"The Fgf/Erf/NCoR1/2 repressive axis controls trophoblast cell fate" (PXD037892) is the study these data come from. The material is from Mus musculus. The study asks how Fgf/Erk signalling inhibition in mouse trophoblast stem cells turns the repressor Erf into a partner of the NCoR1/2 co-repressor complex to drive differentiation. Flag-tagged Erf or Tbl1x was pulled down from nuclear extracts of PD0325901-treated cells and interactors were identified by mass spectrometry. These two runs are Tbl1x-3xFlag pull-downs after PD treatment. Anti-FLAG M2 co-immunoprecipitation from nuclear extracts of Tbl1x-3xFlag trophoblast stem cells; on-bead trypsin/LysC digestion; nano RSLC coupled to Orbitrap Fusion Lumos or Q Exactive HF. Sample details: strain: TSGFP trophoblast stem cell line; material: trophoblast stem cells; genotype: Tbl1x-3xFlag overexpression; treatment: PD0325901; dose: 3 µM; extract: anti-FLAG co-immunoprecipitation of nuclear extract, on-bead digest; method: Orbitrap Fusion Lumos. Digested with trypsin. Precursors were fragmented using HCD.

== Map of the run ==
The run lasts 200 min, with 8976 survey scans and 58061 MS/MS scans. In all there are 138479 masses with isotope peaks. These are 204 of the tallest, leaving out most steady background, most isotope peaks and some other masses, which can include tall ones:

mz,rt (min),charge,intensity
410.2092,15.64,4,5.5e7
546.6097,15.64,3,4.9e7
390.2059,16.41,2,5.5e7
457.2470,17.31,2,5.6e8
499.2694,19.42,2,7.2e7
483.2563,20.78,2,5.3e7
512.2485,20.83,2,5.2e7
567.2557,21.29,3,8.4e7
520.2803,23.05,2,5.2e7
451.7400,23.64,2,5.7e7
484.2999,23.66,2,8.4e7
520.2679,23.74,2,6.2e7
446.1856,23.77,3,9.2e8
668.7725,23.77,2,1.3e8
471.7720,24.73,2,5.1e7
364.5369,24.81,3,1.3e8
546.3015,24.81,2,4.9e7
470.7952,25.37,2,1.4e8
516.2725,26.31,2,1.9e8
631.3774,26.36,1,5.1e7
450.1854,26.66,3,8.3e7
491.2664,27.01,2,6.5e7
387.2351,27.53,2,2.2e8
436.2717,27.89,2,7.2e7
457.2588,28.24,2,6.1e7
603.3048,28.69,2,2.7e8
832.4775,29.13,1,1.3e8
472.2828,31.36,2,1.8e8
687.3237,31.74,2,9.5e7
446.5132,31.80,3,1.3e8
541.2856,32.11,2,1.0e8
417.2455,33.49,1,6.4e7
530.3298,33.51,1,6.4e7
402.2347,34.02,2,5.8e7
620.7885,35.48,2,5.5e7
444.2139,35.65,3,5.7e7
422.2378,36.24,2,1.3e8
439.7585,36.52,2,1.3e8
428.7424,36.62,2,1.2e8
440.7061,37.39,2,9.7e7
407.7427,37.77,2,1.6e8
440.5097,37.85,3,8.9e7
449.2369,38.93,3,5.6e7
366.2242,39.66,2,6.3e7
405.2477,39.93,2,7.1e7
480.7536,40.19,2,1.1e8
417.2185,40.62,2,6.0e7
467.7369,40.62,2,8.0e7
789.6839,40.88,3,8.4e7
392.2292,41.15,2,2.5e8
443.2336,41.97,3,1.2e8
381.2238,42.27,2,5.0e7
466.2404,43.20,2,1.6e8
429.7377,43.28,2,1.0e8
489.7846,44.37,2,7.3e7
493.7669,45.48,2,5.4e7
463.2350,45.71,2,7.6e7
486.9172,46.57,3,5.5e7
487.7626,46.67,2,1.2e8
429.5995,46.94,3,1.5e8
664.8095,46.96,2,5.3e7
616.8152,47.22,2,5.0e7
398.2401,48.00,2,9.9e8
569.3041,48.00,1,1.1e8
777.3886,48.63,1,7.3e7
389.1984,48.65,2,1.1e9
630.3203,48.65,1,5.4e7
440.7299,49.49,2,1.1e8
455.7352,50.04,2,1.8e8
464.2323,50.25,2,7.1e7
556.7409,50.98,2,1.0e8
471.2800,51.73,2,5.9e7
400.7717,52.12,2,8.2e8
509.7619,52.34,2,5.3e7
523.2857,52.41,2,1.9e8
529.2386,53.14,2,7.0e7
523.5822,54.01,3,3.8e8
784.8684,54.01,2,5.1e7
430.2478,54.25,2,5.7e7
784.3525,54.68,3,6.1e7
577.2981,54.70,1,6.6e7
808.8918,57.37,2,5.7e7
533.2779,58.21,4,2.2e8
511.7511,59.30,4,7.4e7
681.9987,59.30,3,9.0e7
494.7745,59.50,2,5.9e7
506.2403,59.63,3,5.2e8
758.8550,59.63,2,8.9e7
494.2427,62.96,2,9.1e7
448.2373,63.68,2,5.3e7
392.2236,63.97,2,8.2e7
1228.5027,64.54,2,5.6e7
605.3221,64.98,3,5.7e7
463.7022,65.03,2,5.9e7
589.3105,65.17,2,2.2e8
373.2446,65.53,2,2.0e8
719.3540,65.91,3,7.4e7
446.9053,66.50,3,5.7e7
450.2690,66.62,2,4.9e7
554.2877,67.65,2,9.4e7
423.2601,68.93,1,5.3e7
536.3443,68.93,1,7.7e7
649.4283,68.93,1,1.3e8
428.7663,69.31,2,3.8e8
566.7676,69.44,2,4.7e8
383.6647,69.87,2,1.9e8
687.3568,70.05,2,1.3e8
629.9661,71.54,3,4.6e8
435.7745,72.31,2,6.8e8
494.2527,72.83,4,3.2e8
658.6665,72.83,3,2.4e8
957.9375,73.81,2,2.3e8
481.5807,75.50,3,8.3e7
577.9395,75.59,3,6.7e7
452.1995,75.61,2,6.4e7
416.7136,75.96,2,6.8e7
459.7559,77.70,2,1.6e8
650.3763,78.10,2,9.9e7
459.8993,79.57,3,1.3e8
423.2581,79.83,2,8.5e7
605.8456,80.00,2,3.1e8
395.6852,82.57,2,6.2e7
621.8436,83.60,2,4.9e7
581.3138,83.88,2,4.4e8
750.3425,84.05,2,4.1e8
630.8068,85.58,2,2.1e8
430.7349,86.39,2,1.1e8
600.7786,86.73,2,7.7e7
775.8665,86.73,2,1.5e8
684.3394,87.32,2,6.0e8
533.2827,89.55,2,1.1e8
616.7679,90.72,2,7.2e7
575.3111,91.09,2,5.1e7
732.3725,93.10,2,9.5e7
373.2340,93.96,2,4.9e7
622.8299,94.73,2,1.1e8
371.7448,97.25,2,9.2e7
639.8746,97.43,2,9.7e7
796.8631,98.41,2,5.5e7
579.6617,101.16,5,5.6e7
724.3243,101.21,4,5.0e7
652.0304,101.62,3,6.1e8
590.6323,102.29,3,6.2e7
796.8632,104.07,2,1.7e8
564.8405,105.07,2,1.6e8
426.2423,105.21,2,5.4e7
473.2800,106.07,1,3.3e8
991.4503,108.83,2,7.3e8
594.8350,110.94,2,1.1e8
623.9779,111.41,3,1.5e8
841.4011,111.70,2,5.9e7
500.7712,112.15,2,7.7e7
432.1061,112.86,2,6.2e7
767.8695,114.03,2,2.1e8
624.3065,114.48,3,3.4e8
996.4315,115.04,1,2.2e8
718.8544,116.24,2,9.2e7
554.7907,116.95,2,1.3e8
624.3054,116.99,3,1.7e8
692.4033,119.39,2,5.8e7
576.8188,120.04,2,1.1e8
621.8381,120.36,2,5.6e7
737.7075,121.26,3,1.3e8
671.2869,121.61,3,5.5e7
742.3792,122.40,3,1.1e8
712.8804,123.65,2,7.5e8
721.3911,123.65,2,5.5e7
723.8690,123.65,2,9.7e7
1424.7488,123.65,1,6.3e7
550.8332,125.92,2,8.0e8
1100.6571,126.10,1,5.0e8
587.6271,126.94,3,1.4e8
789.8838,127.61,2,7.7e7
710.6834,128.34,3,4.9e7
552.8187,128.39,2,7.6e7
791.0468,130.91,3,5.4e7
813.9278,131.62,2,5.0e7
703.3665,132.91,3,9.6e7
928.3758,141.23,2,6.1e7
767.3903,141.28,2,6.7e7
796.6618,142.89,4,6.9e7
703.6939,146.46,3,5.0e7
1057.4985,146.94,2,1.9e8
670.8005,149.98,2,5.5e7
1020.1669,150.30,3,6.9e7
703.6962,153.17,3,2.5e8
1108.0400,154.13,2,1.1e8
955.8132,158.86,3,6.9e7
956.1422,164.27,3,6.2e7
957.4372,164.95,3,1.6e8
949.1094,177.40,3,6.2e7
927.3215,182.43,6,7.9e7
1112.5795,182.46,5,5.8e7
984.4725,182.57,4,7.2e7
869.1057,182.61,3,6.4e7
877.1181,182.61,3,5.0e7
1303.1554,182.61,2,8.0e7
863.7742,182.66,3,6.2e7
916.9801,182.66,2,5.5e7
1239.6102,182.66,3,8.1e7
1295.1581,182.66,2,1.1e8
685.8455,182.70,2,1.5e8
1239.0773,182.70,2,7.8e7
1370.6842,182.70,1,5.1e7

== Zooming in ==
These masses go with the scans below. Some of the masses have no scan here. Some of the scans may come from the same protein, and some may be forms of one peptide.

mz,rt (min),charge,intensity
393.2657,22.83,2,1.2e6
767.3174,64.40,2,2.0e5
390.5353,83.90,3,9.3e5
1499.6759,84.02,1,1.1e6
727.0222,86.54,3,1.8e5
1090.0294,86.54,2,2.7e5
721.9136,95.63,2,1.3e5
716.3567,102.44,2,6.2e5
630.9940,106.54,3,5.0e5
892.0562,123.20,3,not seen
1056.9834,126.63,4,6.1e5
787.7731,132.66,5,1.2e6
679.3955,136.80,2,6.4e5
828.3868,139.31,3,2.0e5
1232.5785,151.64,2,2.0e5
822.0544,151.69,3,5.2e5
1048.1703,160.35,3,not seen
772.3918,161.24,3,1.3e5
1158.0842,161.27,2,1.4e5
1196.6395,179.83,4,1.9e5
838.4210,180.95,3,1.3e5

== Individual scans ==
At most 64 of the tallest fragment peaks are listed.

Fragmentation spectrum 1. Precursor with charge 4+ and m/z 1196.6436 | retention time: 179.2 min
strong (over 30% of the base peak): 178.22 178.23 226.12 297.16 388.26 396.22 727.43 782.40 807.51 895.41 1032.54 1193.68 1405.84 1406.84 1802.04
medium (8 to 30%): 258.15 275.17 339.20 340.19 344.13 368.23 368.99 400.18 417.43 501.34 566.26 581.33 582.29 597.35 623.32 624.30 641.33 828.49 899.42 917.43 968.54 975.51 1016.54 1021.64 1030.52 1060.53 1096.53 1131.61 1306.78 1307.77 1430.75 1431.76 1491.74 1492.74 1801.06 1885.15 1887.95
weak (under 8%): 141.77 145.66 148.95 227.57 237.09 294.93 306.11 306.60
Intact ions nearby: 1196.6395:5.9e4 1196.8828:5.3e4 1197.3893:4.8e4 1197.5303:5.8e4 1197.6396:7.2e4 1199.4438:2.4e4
Potential peptides: unknown

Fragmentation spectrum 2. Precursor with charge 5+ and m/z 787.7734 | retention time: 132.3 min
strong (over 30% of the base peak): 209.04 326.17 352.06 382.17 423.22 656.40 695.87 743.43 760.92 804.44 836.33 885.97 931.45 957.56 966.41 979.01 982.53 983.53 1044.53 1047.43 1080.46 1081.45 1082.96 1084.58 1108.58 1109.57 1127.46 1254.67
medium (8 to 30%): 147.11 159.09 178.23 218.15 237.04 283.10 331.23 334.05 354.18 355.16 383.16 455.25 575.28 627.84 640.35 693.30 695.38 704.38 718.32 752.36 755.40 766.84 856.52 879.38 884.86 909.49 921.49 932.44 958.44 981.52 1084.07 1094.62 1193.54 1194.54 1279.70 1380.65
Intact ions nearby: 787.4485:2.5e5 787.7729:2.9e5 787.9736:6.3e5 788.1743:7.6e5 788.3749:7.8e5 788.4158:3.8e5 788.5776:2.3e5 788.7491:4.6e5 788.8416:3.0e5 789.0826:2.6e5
Potential peptides: {"C[+45.9877]SDAAGYPHATHDLEGPPLDAYSIQGQHTISPLDLAK": "almost certain"}
Source protein: Poly(rC)-binding protein 1 (Pcbp1, P60335)
Assigned peaks: [(147.11, "y1"), (209.04, "a2"), (218.15, "y2"), (237.04, "b2"), (326.17, "int(PLD)"), (331.23, "y3"), (334.05, "b3-H2O"), (352.06, "b3"), (423.22, "int(PPLD)"), (640.35, "y12^2"), (656.40, "y6"), (695.38, "y13-H2O^2"), (695.87, "y13-NH3^2"), (704.38, "y13^2"), (743.43, "y7"), (755.40, "y21^3"), (760.92, "y14^2"), (804.44, "y15^2"), (836.33, "b16^2"), (856.52, "y8"), (884.86, "b17^2"), (885.97, "y16^2"), (921.49, "y17^2"), (957.56, "y9"), (979.01, "y18^2"), (1047.43, "b20^2"), (1082.96, "b21^2"), (1084.07, "y20^2"), (1084.58, "y20^2 iso1"), (1094.62, "y10"), (1279.70, "y12")]

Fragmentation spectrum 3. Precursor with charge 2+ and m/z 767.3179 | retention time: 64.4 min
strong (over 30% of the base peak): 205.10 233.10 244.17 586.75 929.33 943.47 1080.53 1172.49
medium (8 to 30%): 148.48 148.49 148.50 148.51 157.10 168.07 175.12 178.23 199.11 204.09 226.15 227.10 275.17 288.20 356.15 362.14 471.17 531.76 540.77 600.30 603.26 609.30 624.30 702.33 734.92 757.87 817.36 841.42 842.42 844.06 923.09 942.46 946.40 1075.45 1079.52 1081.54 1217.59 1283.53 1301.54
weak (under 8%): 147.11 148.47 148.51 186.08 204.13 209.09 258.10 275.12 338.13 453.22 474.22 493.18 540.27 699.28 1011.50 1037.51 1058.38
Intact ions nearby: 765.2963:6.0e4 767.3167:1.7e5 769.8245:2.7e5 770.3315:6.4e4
Potential peptides: {"TMEPEEDVEDDPK": "almost certain"}
Source protein: T-box transcription factor TBX3 (Tbx3, P70324)
Assigned peaks: [(147.11, "y1"), (199.11, "int(EP-CO)"), (205.10, "a2"), (209.09, "int(EP-H2O)"), (226.15, "y2-H2O"), (227.10, "int(EP)"), (233.10, "b2"), (244.17, "y2"), (338.13, "int(EPE-H2O)"), (356.15, "int(EPE)"), (362.14, "b3"), (471.17, "int(PEED)"), (474.22, "y4"), (586.75, "y10^2"), (603.26, "y5"), (699.28, "int(PEEDVE)"), (702.33, "y6"), (817.36, "y7"), (946.40, "y8"), (1075.45, "y9"), (1172.49, "y10"), (1283.53, "y11-H2O"), (1301.54, "y11")]

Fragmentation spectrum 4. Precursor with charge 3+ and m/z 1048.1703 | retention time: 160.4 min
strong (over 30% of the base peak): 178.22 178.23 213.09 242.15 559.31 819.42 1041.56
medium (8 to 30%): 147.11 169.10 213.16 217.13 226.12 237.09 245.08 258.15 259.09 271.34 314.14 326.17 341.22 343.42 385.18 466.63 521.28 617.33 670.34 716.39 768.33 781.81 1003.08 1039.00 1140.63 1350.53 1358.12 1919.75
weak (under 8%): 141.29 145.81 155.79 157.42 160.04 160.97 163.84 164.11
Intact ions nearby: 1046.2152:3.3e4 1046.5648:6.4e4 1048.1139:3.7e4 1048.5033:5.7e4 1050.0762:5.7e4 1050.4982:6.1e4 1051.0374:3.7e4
Potential peptides: {"LQVVSESEEEGGADEEEALVPDIVNEVQK isolated at M+1": "highly likely"}
Source protein: U3 small nucleolar RNA-associated protein 14 homolog A (Utp14a, Q640M1)
Assigned peaks: [(147.11, "y1"), (242.15, "b2"), (258.15, "y2-NH3"), (326.17, "int(PDI)"), (341.22, "b3"), (521.28, "y9^2"), (617.33, "y5"), (716.39, "y6"), (1041.56, "y9"), (1140.63, "y10")]

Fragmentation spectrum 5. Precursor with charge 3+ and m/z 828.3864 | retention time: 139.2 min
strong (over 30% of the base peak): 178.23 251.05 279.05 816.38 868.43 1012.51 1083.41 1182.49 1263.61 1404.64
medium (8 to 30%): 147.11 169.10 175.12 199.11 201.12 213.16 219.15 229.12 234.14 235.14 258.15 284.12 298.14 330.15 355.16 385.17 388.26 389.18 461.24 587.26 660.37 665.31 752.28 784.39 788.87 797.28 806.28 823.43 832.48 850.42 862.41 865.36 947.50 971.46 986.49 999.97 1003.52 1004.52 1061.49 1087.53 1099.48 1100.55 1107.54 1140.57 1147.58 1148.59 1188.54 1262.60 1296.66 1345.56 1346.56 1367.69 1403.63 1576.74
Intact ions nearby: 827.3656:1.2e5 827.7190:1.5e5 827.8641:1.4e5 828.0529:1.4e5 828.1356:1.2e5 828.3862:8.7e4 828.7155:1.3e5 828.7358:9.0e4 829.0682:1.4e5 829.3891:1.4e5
Potential peptides: {"VM[+15.9949]TIPYQPMPASSPVIC[+45.9877]AGGQDR isolated at M+3": "more likely than not", "VM[+15.9949]TIPYQ[+0.9840]PMPASSPVIC[+45.9877]AGGQDR isolated at M+2": "less likely"}
Either deamidation, or the instrument picked a heavier isotope.
Source protein: Poly(rC)-binding protein 1 (Pcbp1, P60335)
Assigned peaks (first sequence): [(175.12, "y1"), (330.15, "b3-H2O"), (461.24, "b4"), (752.28, "y7"), (865.36, "y8"), (1061.49, "y10"), (1403.63, "y14"), (1404.64, "y14 iso1")]

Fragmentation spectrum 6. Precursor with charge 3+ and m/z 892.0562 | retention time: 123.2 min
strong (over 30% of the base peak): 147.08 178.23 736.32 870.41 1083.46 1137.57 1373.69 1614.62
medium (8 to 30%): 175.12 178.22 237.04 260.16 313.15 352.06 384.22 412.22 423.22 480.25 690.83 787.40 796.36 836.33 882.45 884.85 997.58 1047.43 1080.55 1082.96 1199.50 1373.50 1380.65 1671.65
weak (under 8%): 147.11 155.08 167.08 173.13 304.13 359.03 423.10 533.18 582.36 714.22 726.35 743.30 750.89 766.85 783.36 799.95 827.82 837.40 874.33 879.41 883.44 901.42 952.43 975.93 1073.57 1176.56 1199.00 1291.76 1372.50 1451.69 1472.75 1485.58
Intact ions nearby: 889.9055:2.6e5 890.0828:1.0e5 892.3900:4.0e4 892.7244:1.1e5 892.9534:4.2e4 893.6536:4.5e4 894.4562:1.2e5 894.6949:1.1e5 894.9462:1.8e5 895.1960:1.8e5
Compared with scan 2, the neutral mass is about 1260.68 Da lighter. Recurring here: that scan's b2, b3, b16^2, b17^2, b20^2 and b21^2.
Potential peptides: {"C[+45.9877]SDAAGYPHATHDLEGPPLDAYSIQ": "almost certain"}
Source protein: Poly(rC)-binding protein 1 (Pcbp1, P60335)
Assigned peaks: [(147.08, "y1"), (237.04, "b2"), (260.16, "y2"), (352.06, "b3"), (423.10, "b4"), (423.22, "int(PPLD)"), (714.22, "b7"), (743.30, "b14^2"), (836.33, "b16^2"), (884.85, "b17^2"), (1047.43, "b20^2"), (1082.96, "b21^2"), (1083.46, "b21^2 iso1"), (1199.00, "b23-H2O^2"), (1372.50, "b13"), (1373.50, "b13 iso1"), (1485.58, "b14"), (1614.62, "b15"), (1671.65, "b16")]

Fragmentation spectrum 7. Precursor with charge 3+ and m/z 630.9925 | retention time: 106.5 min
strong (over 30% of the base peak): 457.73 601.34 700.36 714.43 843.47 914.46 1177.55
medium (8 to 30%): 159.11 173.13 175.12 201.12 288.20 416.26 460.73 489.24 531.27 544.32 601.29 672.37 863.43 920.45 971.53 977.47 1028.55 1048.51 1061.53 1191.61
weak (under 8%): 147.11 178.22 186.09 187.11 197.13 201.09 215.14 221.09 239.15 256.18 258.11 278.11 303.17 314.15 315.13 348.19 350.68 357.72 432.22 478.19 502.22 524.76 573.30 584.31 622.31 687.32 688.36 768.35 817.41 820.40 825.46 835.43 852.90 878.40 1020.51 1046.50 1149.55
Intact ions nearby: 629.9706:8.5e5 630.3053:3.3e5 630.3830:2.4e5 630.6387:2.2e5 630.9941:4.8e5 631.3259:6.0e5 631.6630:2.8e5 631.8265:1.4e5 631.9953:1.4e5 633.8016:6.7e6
Potential peptides: {"VRPC[+45.9877]VVYGGAEIGQQIR": "almost certain"}
Source protein: ATP-dependent RNA helicase DDX3X (Ddx3x, Q62167)
Assigned peaks: [(175.12, "y1"), (186.09, "int(GQ)"), (201.09, "int(AE)"), (221.09, "int(YG)"), (239.15, "b2-NH3"), (256.18, "b2"), (258.11, "int(GAE)"), (278.11, "int(YGG)"), (288.20, "y2"), (314.15, "int(GQQ)"), (315.13, "int(GGAE)"), (350.68, "b6^2"), (357.72, "y6^2"), (416.26, "y3"), (432.22, "b7^2"), (460.73, "b8^2"), (489.24, "b9^2"), (502.22, "b4"), (524.76, "b10^2"), (544.32, "y4"), (573.30, "a5"), (584.31, "y5-NH3"), (601.29, "b5"), (601.34, "y5"), (672.37, "a6"), (700.36, "b6"), (714.43, "y6"), (825.46, "y7-H2O"), (835.43, "a7"), (843.47, "y7"), (863.43, "b7"), (920.45, "b8"), (971.53, "y9"), (977.47, "b9"), (1020.51, "a10"), (1028.55, "y10"), (1048.51, "b10"), (1149.55, "a11"), (1177.55, "b11"), (1191.61, "y11")]
Likely co-fragmented peptide: SLFPENLQADK, 2+, precursor 631.32. Ions: y1 147.11, b2 201.12, b3 348.19, y6 688.36, y7 817.41, y8 914.46, y9 1061.53

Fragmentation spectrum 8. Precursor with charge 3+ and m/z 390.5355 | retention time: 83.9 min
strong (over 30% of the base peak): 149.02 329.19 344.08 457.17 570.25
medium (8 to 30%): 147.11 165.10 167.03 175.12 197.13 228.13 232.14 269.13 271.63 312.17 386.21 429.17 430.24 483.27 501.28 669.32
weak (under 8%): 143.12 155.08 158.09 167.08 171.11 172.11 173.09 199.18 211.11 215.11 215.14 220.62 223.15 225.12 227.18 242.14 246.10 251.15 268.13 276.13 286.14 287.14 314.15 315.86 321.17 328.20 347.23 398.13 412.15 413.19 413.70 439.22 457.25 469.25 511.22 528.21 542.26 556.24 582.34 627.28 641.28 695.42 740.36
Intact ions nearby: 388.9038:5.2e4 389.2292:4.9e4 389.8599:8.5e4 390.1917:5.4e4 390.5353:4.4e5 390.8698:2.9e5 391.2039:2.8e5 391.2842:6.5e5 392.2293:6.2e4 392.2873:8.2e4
Potential peptides: {"GC[+45.9877]HLLVATPGR": "almost certain"}
Source protein: ATP-dependent RNA helicase DDX3X (Ddx3x, Q62167) (or a close relative)
Assigned peaks: [(143.12, "int(VA-CO)"), (155.08, "int(PG)"), (158.09, "y1-NH3"), (165.10, "y3^2"), (171.11, "int(VA)"), (173.09, "int(AT)"), (175.12, "y1"), (199.18, "int(LL-CO)"), (215.11, "y2-NH3"), (223.15, "int(HL-CO)"), (227.18, "int(LL)"), (232.14, "y2"), (242.14, "y5-H2O^2"), (251.15, "int(HL)"), (312.17, "y3-NH3"), (329.19, "y3"), (344.08, "b3"), (429.17, "a4"), (430.24, "y4"), (457.17, "b4"), (483.27, "y5-H2O"), (501.28, "y5"), (542.26, "a5"), (570.25, "b5"), (582.34, "y6-H2O"), (669.32, "b6"), (695.42, "y7-H2O"), (740.36, "b7")]

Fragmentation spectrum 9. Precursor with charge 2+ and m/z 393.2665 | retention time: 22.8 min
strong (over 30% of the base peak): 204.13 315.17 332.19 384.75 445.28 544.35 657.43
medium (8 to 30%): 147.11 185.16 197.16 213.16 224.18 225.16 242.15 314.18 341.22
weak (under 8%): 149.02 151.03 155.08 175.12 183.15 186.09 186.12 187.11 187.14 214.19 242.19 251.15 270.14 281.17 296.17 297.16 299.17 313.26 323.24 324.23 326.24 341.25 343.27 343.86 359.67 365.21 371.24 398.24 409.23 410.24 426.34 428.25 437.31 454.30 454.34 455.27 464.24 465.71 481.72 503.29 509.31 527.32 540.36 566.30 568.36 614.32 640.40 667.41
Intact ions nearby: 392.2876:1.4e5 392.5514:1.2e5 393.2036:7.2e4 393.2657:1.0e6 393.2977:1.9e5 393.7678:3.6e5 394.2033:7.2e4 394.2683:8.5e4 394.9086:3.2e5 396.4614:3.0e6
Potential peptides: {"KLVIQGK": "almost certain"}
Source protein: RNA-binding protein 5 (Rbm5, Q91YE7) (or a close relative)
Assigned peaks: [(147.11, "y1"), (185.16, "int(LV-CO)"), (186.09, "int(QG)"), (186.12, "y2-H2O"), (187.11, "y2-NH3"), (204.13, "y2"), (213.16, "int(LV)"), (214.19, "a2"), (224.18, "b2-H2O"), (225.16, "b2-NH3"), (242.15, "int(IQ)"), (242.19, "b2"), (299.17, "int(IQG)"), (313.26, "a3"), (314.18, "y3-H2O"), (315.17, "y3-NH3"), (323.24, "b3-H2O"), (324.23, "b3-NH3"), (326.24, "int(LVI)"), (332.19, "y3"), (341.22, "int(VIQ)"), (341.25, "b3"), (384.75, "parent-NH3^2"), (398.24, "int(VIQG)"), (426.34, "a4"), (428.25, "y4-NH3"), (437.31, "b4-NH3"), (445.28, "y4"), (454.30, "int(LVIQ)"), (454.34, "b4"), (527.32, "y5-NH3"), (544.35, "y5"), (640.40, "y6-NH3"), (657.43, "y6")]

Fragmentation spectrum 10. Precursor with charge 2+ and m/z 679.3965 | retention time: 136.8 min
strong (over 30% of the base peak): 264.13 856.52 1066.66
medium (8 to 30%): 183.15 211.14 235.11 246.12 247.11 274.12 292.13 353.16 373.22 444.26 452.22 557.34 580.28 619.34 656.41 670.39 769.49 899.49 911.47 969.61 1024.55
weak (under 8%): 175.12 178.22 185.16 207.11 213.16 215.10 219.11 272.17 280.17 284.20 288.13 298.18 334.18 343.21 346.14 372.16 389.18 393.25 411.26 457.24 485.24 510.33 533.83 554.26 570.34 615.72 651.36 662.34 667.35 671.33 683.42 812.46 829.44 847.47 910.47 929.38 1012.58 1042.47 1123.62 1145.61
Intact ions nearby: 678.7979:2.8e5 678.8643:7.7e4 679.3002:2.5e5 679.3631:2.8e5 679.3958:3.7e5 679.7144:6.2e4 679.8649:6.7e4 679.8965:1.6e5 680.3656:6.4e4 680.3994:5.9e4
Potential peptides: {"QYPISLVLAPTR": "almost certain"}
Source protein: ATP-dependent RNA helicase DDX3X (Ddx3x, Q62167) (or a close relative)
Assigned peaks: [(175.12, "y1"), (183.15, "int(PI-CO)"), (185.16, "int(LV-CO)"), (211.14, "int(PI)"), (213.16, "int(LV)"), (264.13, "a2"), (274.12, "b2-H2O"), (280.17, "int(PIS-H2O)"), (284.20, "int(VLA)"), (292.13, "b2"), (298.18, "int(PIS)"), (372.16, "b3-NH3"), (373.22, "y3"), (389.18, "b3"), (411.26, "int(PISL)"), (444.26, "y4"), (485.24, "b4-NH3"), (510.33, "int(PISLV)"), (533.83, "y10^2"), (557.34, "y5"), (656.41, "y6"), (670.39, "parent-H2O^2"), (769.49, "y7"), (856.52, "y8"), (969.61, "y9"), (1066.66, "y10")]
Likely co-fragmented peptide: VDMLSEINIAPR, 2+, precursor 679.36. Ions: b2 215.10, y2 272.17, y3 343.21, b3 346.14, y5 570.34, y6 683.42, y7 812.46, y8 899.49, y9 1012.58

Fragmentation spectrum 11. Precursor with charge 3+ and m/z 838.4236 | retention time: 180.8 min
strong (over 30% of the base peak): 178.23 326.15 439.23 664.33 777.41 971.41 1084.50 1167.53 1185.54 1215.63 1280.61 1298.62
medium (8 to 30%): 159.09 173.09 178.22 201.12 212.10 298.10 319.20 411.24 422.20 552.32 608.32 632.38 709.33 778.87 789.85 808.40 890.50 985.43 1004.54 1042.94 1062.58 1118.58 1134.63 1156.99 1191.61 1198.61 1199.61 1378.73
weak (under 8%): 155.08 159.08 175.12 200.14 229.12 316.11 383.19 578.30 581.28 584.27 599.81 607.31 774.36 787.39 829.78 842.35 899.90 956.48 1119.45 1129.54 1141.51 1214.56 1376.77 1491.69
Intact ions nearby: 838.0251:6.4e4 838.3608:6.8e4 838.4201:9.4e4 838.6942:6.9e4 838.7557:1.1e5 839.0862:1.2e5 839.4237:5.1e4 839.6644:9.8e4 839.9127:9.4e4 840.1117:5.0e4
Potential peptides: {"DASTQTTHELTIPNNLIGC[+45.9877]IIGR": "almost certain"}
Source protein: Poly(rC)-binding protein 1 (Pcbp1, P60335)
Assigned peaks: [(159.08, "a2"), (175.12, "y1"), (212.10, "int(PN)"), (326.15, "int(PNN)"), (439.23, "int(IPNN)"), (552.32, "int(PNNLI)"), (584.27, "b11-H2O^2"), (599.81, "y11-NH3^2"), (607.31, "y5"), (608.32, "y11^2"), (664.33, "y6"), (777.41, "y7"), (890.50, "y8"), (971.41, "b9"), (1004.54, "y9"), (1084.50, "b10"), (1118.58, "y10"), (1167.53, "b11-H2O"), (1185.54, "b11"), (1198.61, "y11-NH3"), (1199.61, "y22^2"), (1215.63, "y11"), (1280.61, "b12-H2O"), (1298.62, "b12")]

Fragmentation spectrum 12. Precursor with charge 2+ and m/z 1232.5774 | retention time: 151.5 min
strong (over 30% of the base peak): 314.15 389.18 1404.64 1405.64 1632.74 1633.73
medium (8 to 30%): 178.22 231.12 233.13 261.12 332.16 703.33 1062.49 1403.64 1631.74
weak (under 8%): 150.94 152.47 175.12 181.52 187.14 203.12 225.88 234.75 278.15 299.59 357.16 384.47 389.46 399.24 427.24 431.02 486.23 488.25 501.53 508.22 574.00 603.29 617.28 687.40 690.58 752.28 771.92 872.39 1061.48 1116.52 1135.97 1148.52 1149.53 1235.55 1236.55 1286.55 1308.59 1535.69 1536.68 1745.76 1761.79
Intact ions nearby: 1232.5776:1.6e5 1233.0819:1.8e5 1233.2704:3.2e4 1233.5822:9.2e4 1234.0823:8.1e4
Potential peptides: {"VMTIPYQPMPASSPVIC[+45.9877]AGGQDR": "highly likely"}
Source protein: Poly(rC)-binding protein 1 (Pcbp1, P60335)
Assigned peaks: [(175.12, "y1"), (203.12, "a2"), (231.12, "b2"), (314.15, "b3-H2O"), (332.16, "b3"), (357.16, "int(QPM)"), (389.18, "int(PYQ)"), (427.24, "b4-H2O"), (486.23, "int(PYQP)"), (603.29, "y6"), (617.28, "int(PYQPM)"), (752.28, "y7"), (1061.48, "y10"), (1148.52, "y11"), (1149.53, "y11 iso1"), (1235.55, "y12"), (1631.74, "y16")]

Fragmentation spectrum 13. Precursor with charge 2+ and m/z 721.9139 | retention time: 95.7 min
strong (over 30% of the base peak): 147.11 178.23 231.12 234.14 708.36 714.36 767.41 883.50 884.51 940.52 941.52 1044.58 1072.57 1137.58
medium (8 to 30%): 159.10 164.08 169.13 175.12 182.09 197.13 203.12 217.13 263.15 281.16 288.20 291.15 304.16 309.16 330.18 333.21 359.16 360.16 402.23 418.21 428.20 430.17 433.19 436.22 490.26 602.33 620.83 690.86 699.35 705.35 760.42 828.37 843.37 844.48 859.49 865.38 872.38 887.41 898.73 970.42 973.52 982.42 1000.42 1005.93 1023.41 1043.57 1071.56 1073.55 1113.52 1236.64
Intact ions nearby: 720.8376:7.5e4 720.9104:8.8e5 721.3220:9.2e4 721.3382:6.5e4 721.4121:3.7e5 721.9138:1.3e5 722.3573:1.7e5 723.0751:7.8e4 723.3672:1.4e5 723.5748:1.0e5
Potential peptides: no confident match

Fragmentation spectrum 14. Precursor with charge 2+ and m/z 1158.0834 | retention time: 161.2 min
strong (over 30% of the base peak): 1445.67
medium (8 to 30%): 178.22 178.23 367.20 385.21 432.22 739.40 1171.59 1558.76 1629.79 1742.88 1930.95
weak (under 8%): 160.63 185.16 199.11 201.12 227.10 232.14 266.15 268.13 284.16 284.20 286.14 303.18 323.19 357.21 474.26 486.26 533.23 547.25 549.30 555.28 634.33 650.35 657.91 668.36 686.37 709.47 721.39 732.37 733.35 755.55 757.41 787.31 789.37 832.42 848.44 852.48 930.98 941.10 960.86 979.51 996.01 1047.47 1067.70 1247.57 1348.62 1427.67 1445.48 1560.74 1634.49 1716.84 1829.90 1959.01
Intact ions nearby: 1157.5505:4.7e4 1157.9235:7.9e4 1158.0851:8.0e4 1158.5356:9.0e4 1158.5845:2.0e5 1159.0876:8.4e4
Potential peptides: {"TPSVTSLALPTTVEELEDEGAR": "almost certain"}
Source protein: U3 small nucleolar RNA-associated protein 14 homolog A (Utp14a, Q640M1)
Assigned peaks: [(199.11, "b2"), (201.12, "int(VT)"), (266.15, "int(PSV-H2O)"), (268.13, "b3-H2O"), (284.16, "int(PSV)"), (286.14, "b3"), (303.18, "y3"), (357.21, "a4"), (367.20, "b4-H2O"), (385.21, "b4"), (432.22, "y4"), (486.26, "b5"), (547.25, "y5"), (555.28, "b6-H2O"), (668.36, "b7-H2O"), (686.37, "b7"), (739.40, "b8-H2O"), (757.41, "b8"), (789.37, "y7"), (852.48, "b9-H2O"), (1247.57, "y11"), (1348.62, "y12"), (1427.67, "y13-H2O"), (1445.67, "y13"), (1558.76, "y14"), (1629.79, "y15"), (1742.88, "y16"), (1829.90, "y17"), (1930.95, "y18")]

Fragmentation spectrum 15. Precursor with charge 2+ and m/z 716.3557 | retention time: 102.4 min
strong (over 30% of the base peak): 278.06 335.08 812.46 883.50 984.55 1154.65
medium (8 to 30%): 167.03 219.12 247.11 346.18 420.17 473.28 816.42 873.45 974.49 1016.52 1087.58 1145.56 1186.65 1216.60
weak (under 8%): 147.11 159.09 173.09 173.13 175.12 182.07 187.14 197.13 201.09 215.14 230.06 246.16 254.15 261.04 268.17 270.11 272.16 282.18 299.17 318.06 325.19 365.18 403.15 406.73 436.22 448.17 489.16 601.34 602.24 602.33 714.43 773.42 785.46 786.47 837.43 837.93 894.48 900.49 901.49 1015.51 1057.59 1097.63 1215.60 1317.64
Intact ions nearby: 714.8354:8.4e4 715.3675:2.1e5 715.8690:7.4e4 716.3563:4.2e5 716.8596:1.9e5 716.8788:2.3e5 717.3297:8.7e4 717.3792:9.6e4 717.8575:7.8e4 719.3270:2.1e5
Potential peptides: {"C[+45.9877]QGITAPIEAQVR": "almost certain"}
Source protein: RNA-binding protein 5 (Rbm5, Q91YE7)
Assigned peaks: [(173.09, "int(TA)"), (175.12, "y1"), (201.09, "int(EA)"), (254.15, "int(GIT-H2O)"), (261.04, "b2-NH3"), (272.16, "int(GIT)"), (278.06, "b2"), (282.18, "int(API)"), (299.17, "int(QGI)"), (318.06, "b3-NH3"), (335.08, "b3"), (406.73, "y7^2"), (420.17, "a4"), (448.17, "b4"), (473.28, "y4"), (602.24, "b6-H2O"), (812.46, "y7"), (883.50, "y8"), (984.55, "y9"), (1097.63, "y10"), (1154.65, "y11")]
Likely co-fragmented peptide: LTAEDDALNQIAR, 2+, precursor 715.37. Ions: b2 215.14, y2 246.16, y5 601.34, y6 714.43, y7 785.46, y8 900.49, y9 1015.51, y11 1215.60

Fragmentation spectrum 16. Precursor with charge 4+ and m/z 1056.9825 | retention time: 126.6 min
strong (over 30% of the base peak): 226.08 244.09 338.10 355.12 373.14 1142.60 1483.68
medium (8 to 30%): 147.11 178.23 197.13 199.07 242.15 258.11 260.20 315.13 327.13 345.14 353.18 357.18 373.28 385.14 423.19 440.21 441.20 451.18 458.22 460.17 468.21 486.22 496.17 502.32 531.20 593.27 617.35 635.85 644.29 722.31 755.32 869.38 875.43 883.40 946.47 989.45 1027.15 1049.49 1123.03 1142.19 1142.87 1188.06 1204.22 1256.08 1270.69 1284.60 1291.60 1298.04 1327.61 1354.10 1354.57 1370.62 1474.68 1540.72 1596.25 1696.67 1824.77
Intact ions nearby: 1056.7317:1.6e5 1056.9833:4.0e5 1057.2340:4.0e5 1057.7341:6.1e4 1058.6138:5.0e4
Potential peptides: {"ENEIQADSEQLPESAAHEFPENEENDKPVAEEDELLK isolated at M+2": "almost certain"}
Source protein: U3 small nucleolar RNA-associated protein 14 homolog A (Utp14a, Q640M1)
Assigned peaks: [(147.11, "y1"), (197.13, "int(PV)"), (226.08, "b2-H2O"), (242.15, "int(IQ)"), (244.09, "b2"), (258.11, "int(EQ)"), (260.20, "y2"), (315.13, "int(QAD)"), (345.14, "a3"), (355.12, "b3-H2O"), (357.18, "int(NEI)"), (373.14, "b3"), (373.28, "y3"), (458.22, "a4"), (460.17, "int(DSEQ)"), (468.21, "b4-H2O"), (486.22, "b4"), (502.32, "y4"), (593.27, "int(PESAAH)"), (617.35, "y5"), (635.85, "y11^2"), (875.43, "y7"), (946.47, "y8"), (989.45, "y26^3"), (1027.15, "y27^3"), (1049.49, "y18^2"), (1123.03, "y19^2"), (1142.60, "y10"), (1256.08, "y21^2"), (1270.69, "y11"), (1291.60, "y22^2"), (1370.62, "y24^2"), (1474.68, "y26-H2O^2")]

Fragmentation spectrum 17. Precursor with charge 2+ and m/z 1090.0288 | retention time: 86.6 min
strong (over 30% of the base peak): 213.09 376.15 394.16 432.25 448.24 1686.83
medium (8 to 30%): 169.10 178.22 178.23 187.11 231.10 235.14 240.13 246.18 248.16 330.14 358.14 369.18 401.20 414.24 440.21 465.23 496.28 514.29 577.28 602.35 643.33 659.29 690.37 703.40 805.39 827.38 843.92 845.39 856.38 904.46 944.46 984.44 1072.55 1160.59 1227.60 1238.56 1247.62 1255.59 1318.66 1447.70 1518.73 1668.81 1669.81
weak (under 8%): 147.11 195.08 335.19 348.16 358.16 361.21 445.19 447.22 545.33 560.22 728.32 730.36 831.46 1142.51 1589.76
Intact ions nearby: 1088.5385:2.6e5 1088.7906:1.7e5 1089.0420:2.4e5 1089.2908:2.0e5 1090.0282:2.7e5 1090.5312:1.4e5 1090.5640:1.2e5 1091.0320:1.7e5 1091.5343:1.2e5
Potential peptides: {"ETYVPAAEASSNQQTGLPSTK": "almost certain"}
Source protein: RNA-binding protein 5 (Rbm5, Q91YE7)
Assigned peaks: [(147.11, "y1"), (169.10, "int(PA)"), (213.09, "b2-H2O"), (231.10, "b2"), (240.13, "int(PAA)"), (248.16, "y2"), (335.19, "y3"), (369.18, "int(PAAE)"), (376.15, "b3-H2O"), (394.16, "b3"), (414.24, "y4-H2O"), (432.25, "y4"), (440.21, "int(PAAEA)"), (545.33, "y5"), (602.35, "y6"), (703.40, "y7"), (831.46, "y8"), (843.92, "y17^2"), (1160.59, "y11"), (1247.62, "y12"), (1318.66, "y13"), (1447.70, "y14"), (1518.73, "y15"), (1589.76, "y16"), (1668.81, "y17-H2O"), (1669.81, "y17-NH3"), (1686.83, "y17")]

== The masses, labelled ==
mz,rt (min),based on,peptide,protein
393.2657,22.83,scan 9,KLVIQGK,Rbm5 (or a close relative)
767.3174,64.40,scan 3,TMEPEEDVEDDPK,Tbx3
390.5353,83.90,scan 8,GC[+45.9877]HLLVATPGR,Ddx3x (or a close relative)
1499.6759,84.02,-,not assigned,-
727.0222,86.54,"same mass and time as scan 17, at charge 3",ETYVPAAEASSNQQTGLPSTK,Rbm5
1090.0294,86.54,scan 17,ETYVPAAEASSNQQTGLPSTK,Rbm5
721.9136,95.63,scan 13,not assigned,-
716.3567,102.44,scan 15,C[+45.9877]QGITAPIEAQVR,Rbm5
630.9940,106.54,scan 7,VRPC[+45.9877]VVYGGAEIGQQIR,Ddx3x
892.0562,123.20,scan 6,C[+45.9877]SDAAGYPHATHDLEGPPLDAYSIQ,Pcbp1
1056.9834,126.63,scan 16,ENEIQADSEQLPESAAHEFPENEENDKPVAEEDELLK isolated at M+2,Utp14a
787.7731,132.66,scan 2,C[+45.9877]SDAAGYPHATHDLEGPPLDAYSIQGQHTISPLDLAK,Pcbp1
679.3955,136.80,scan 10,QYPISLVLAPTR,Ddx3x (or a close relative)
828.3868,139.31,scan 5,VM[+15.9949]TIPYQPMPASSPVIC[+45.9877]AGGQDR isolated at M+3 (uncertain),Pcbp1
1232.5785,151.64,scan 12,VMTIPYQPMPASSPVIC[+45.9877]AGGQDR,Pcbp1
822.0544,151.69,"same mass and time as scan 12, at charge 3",VMTIPYQPMPASSPVIC[+45.9877]AGGQDR,Pcbp1
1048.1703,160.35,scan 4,LQVVSESEEEGGADEEEALVPDIVNEVQK isolated at M+1,Utp14a
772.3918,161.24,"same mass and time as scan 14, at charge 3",TPSVTSLALPTTVEELEDEGAR,Utp14a
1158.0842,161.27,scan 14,TPSVTSLALPTTVEELEDEGAR,Utp14a
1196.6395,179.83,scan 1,not assigned,-
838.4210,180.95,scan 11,DASTQTTHELTIPNNLIGC[+45.9877]IIGR,Pcbp1

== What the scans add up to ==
- Scans 2, 5, 6, 11 and 12: 4 peptides of Poly(rC)-binding protein 1 (Pcbp1, P60335). These scans cover residues 178-237 and 275-297 of its 356 residues.
- Scans 4, 14 and 16: 3 peptides of U3 small nucleolar RNA-associated protein 14 homolog A (Utp14a, Q640M1). These scans cover residues 337-365, 384-420 and 565-586 of its 767 residues.
- Scans 7, 8 and 10: 3 peptides of ATP-dependent RNA helicase DDX3X (Ddx3x, Q62167). These scans cover residues 265-276, 295-311 and 316-326 of its 662 residues. 2 of the peptides could also come from a close relative.
- Scans 9, 15 and 17: 3 peptides of RNA-binding protein 5 (Rbm5, Q91YE7). These scans cover residues 163-169, 503-523 and 766-778 of its 815 residues. 1 of the peptides could also come from a close relative.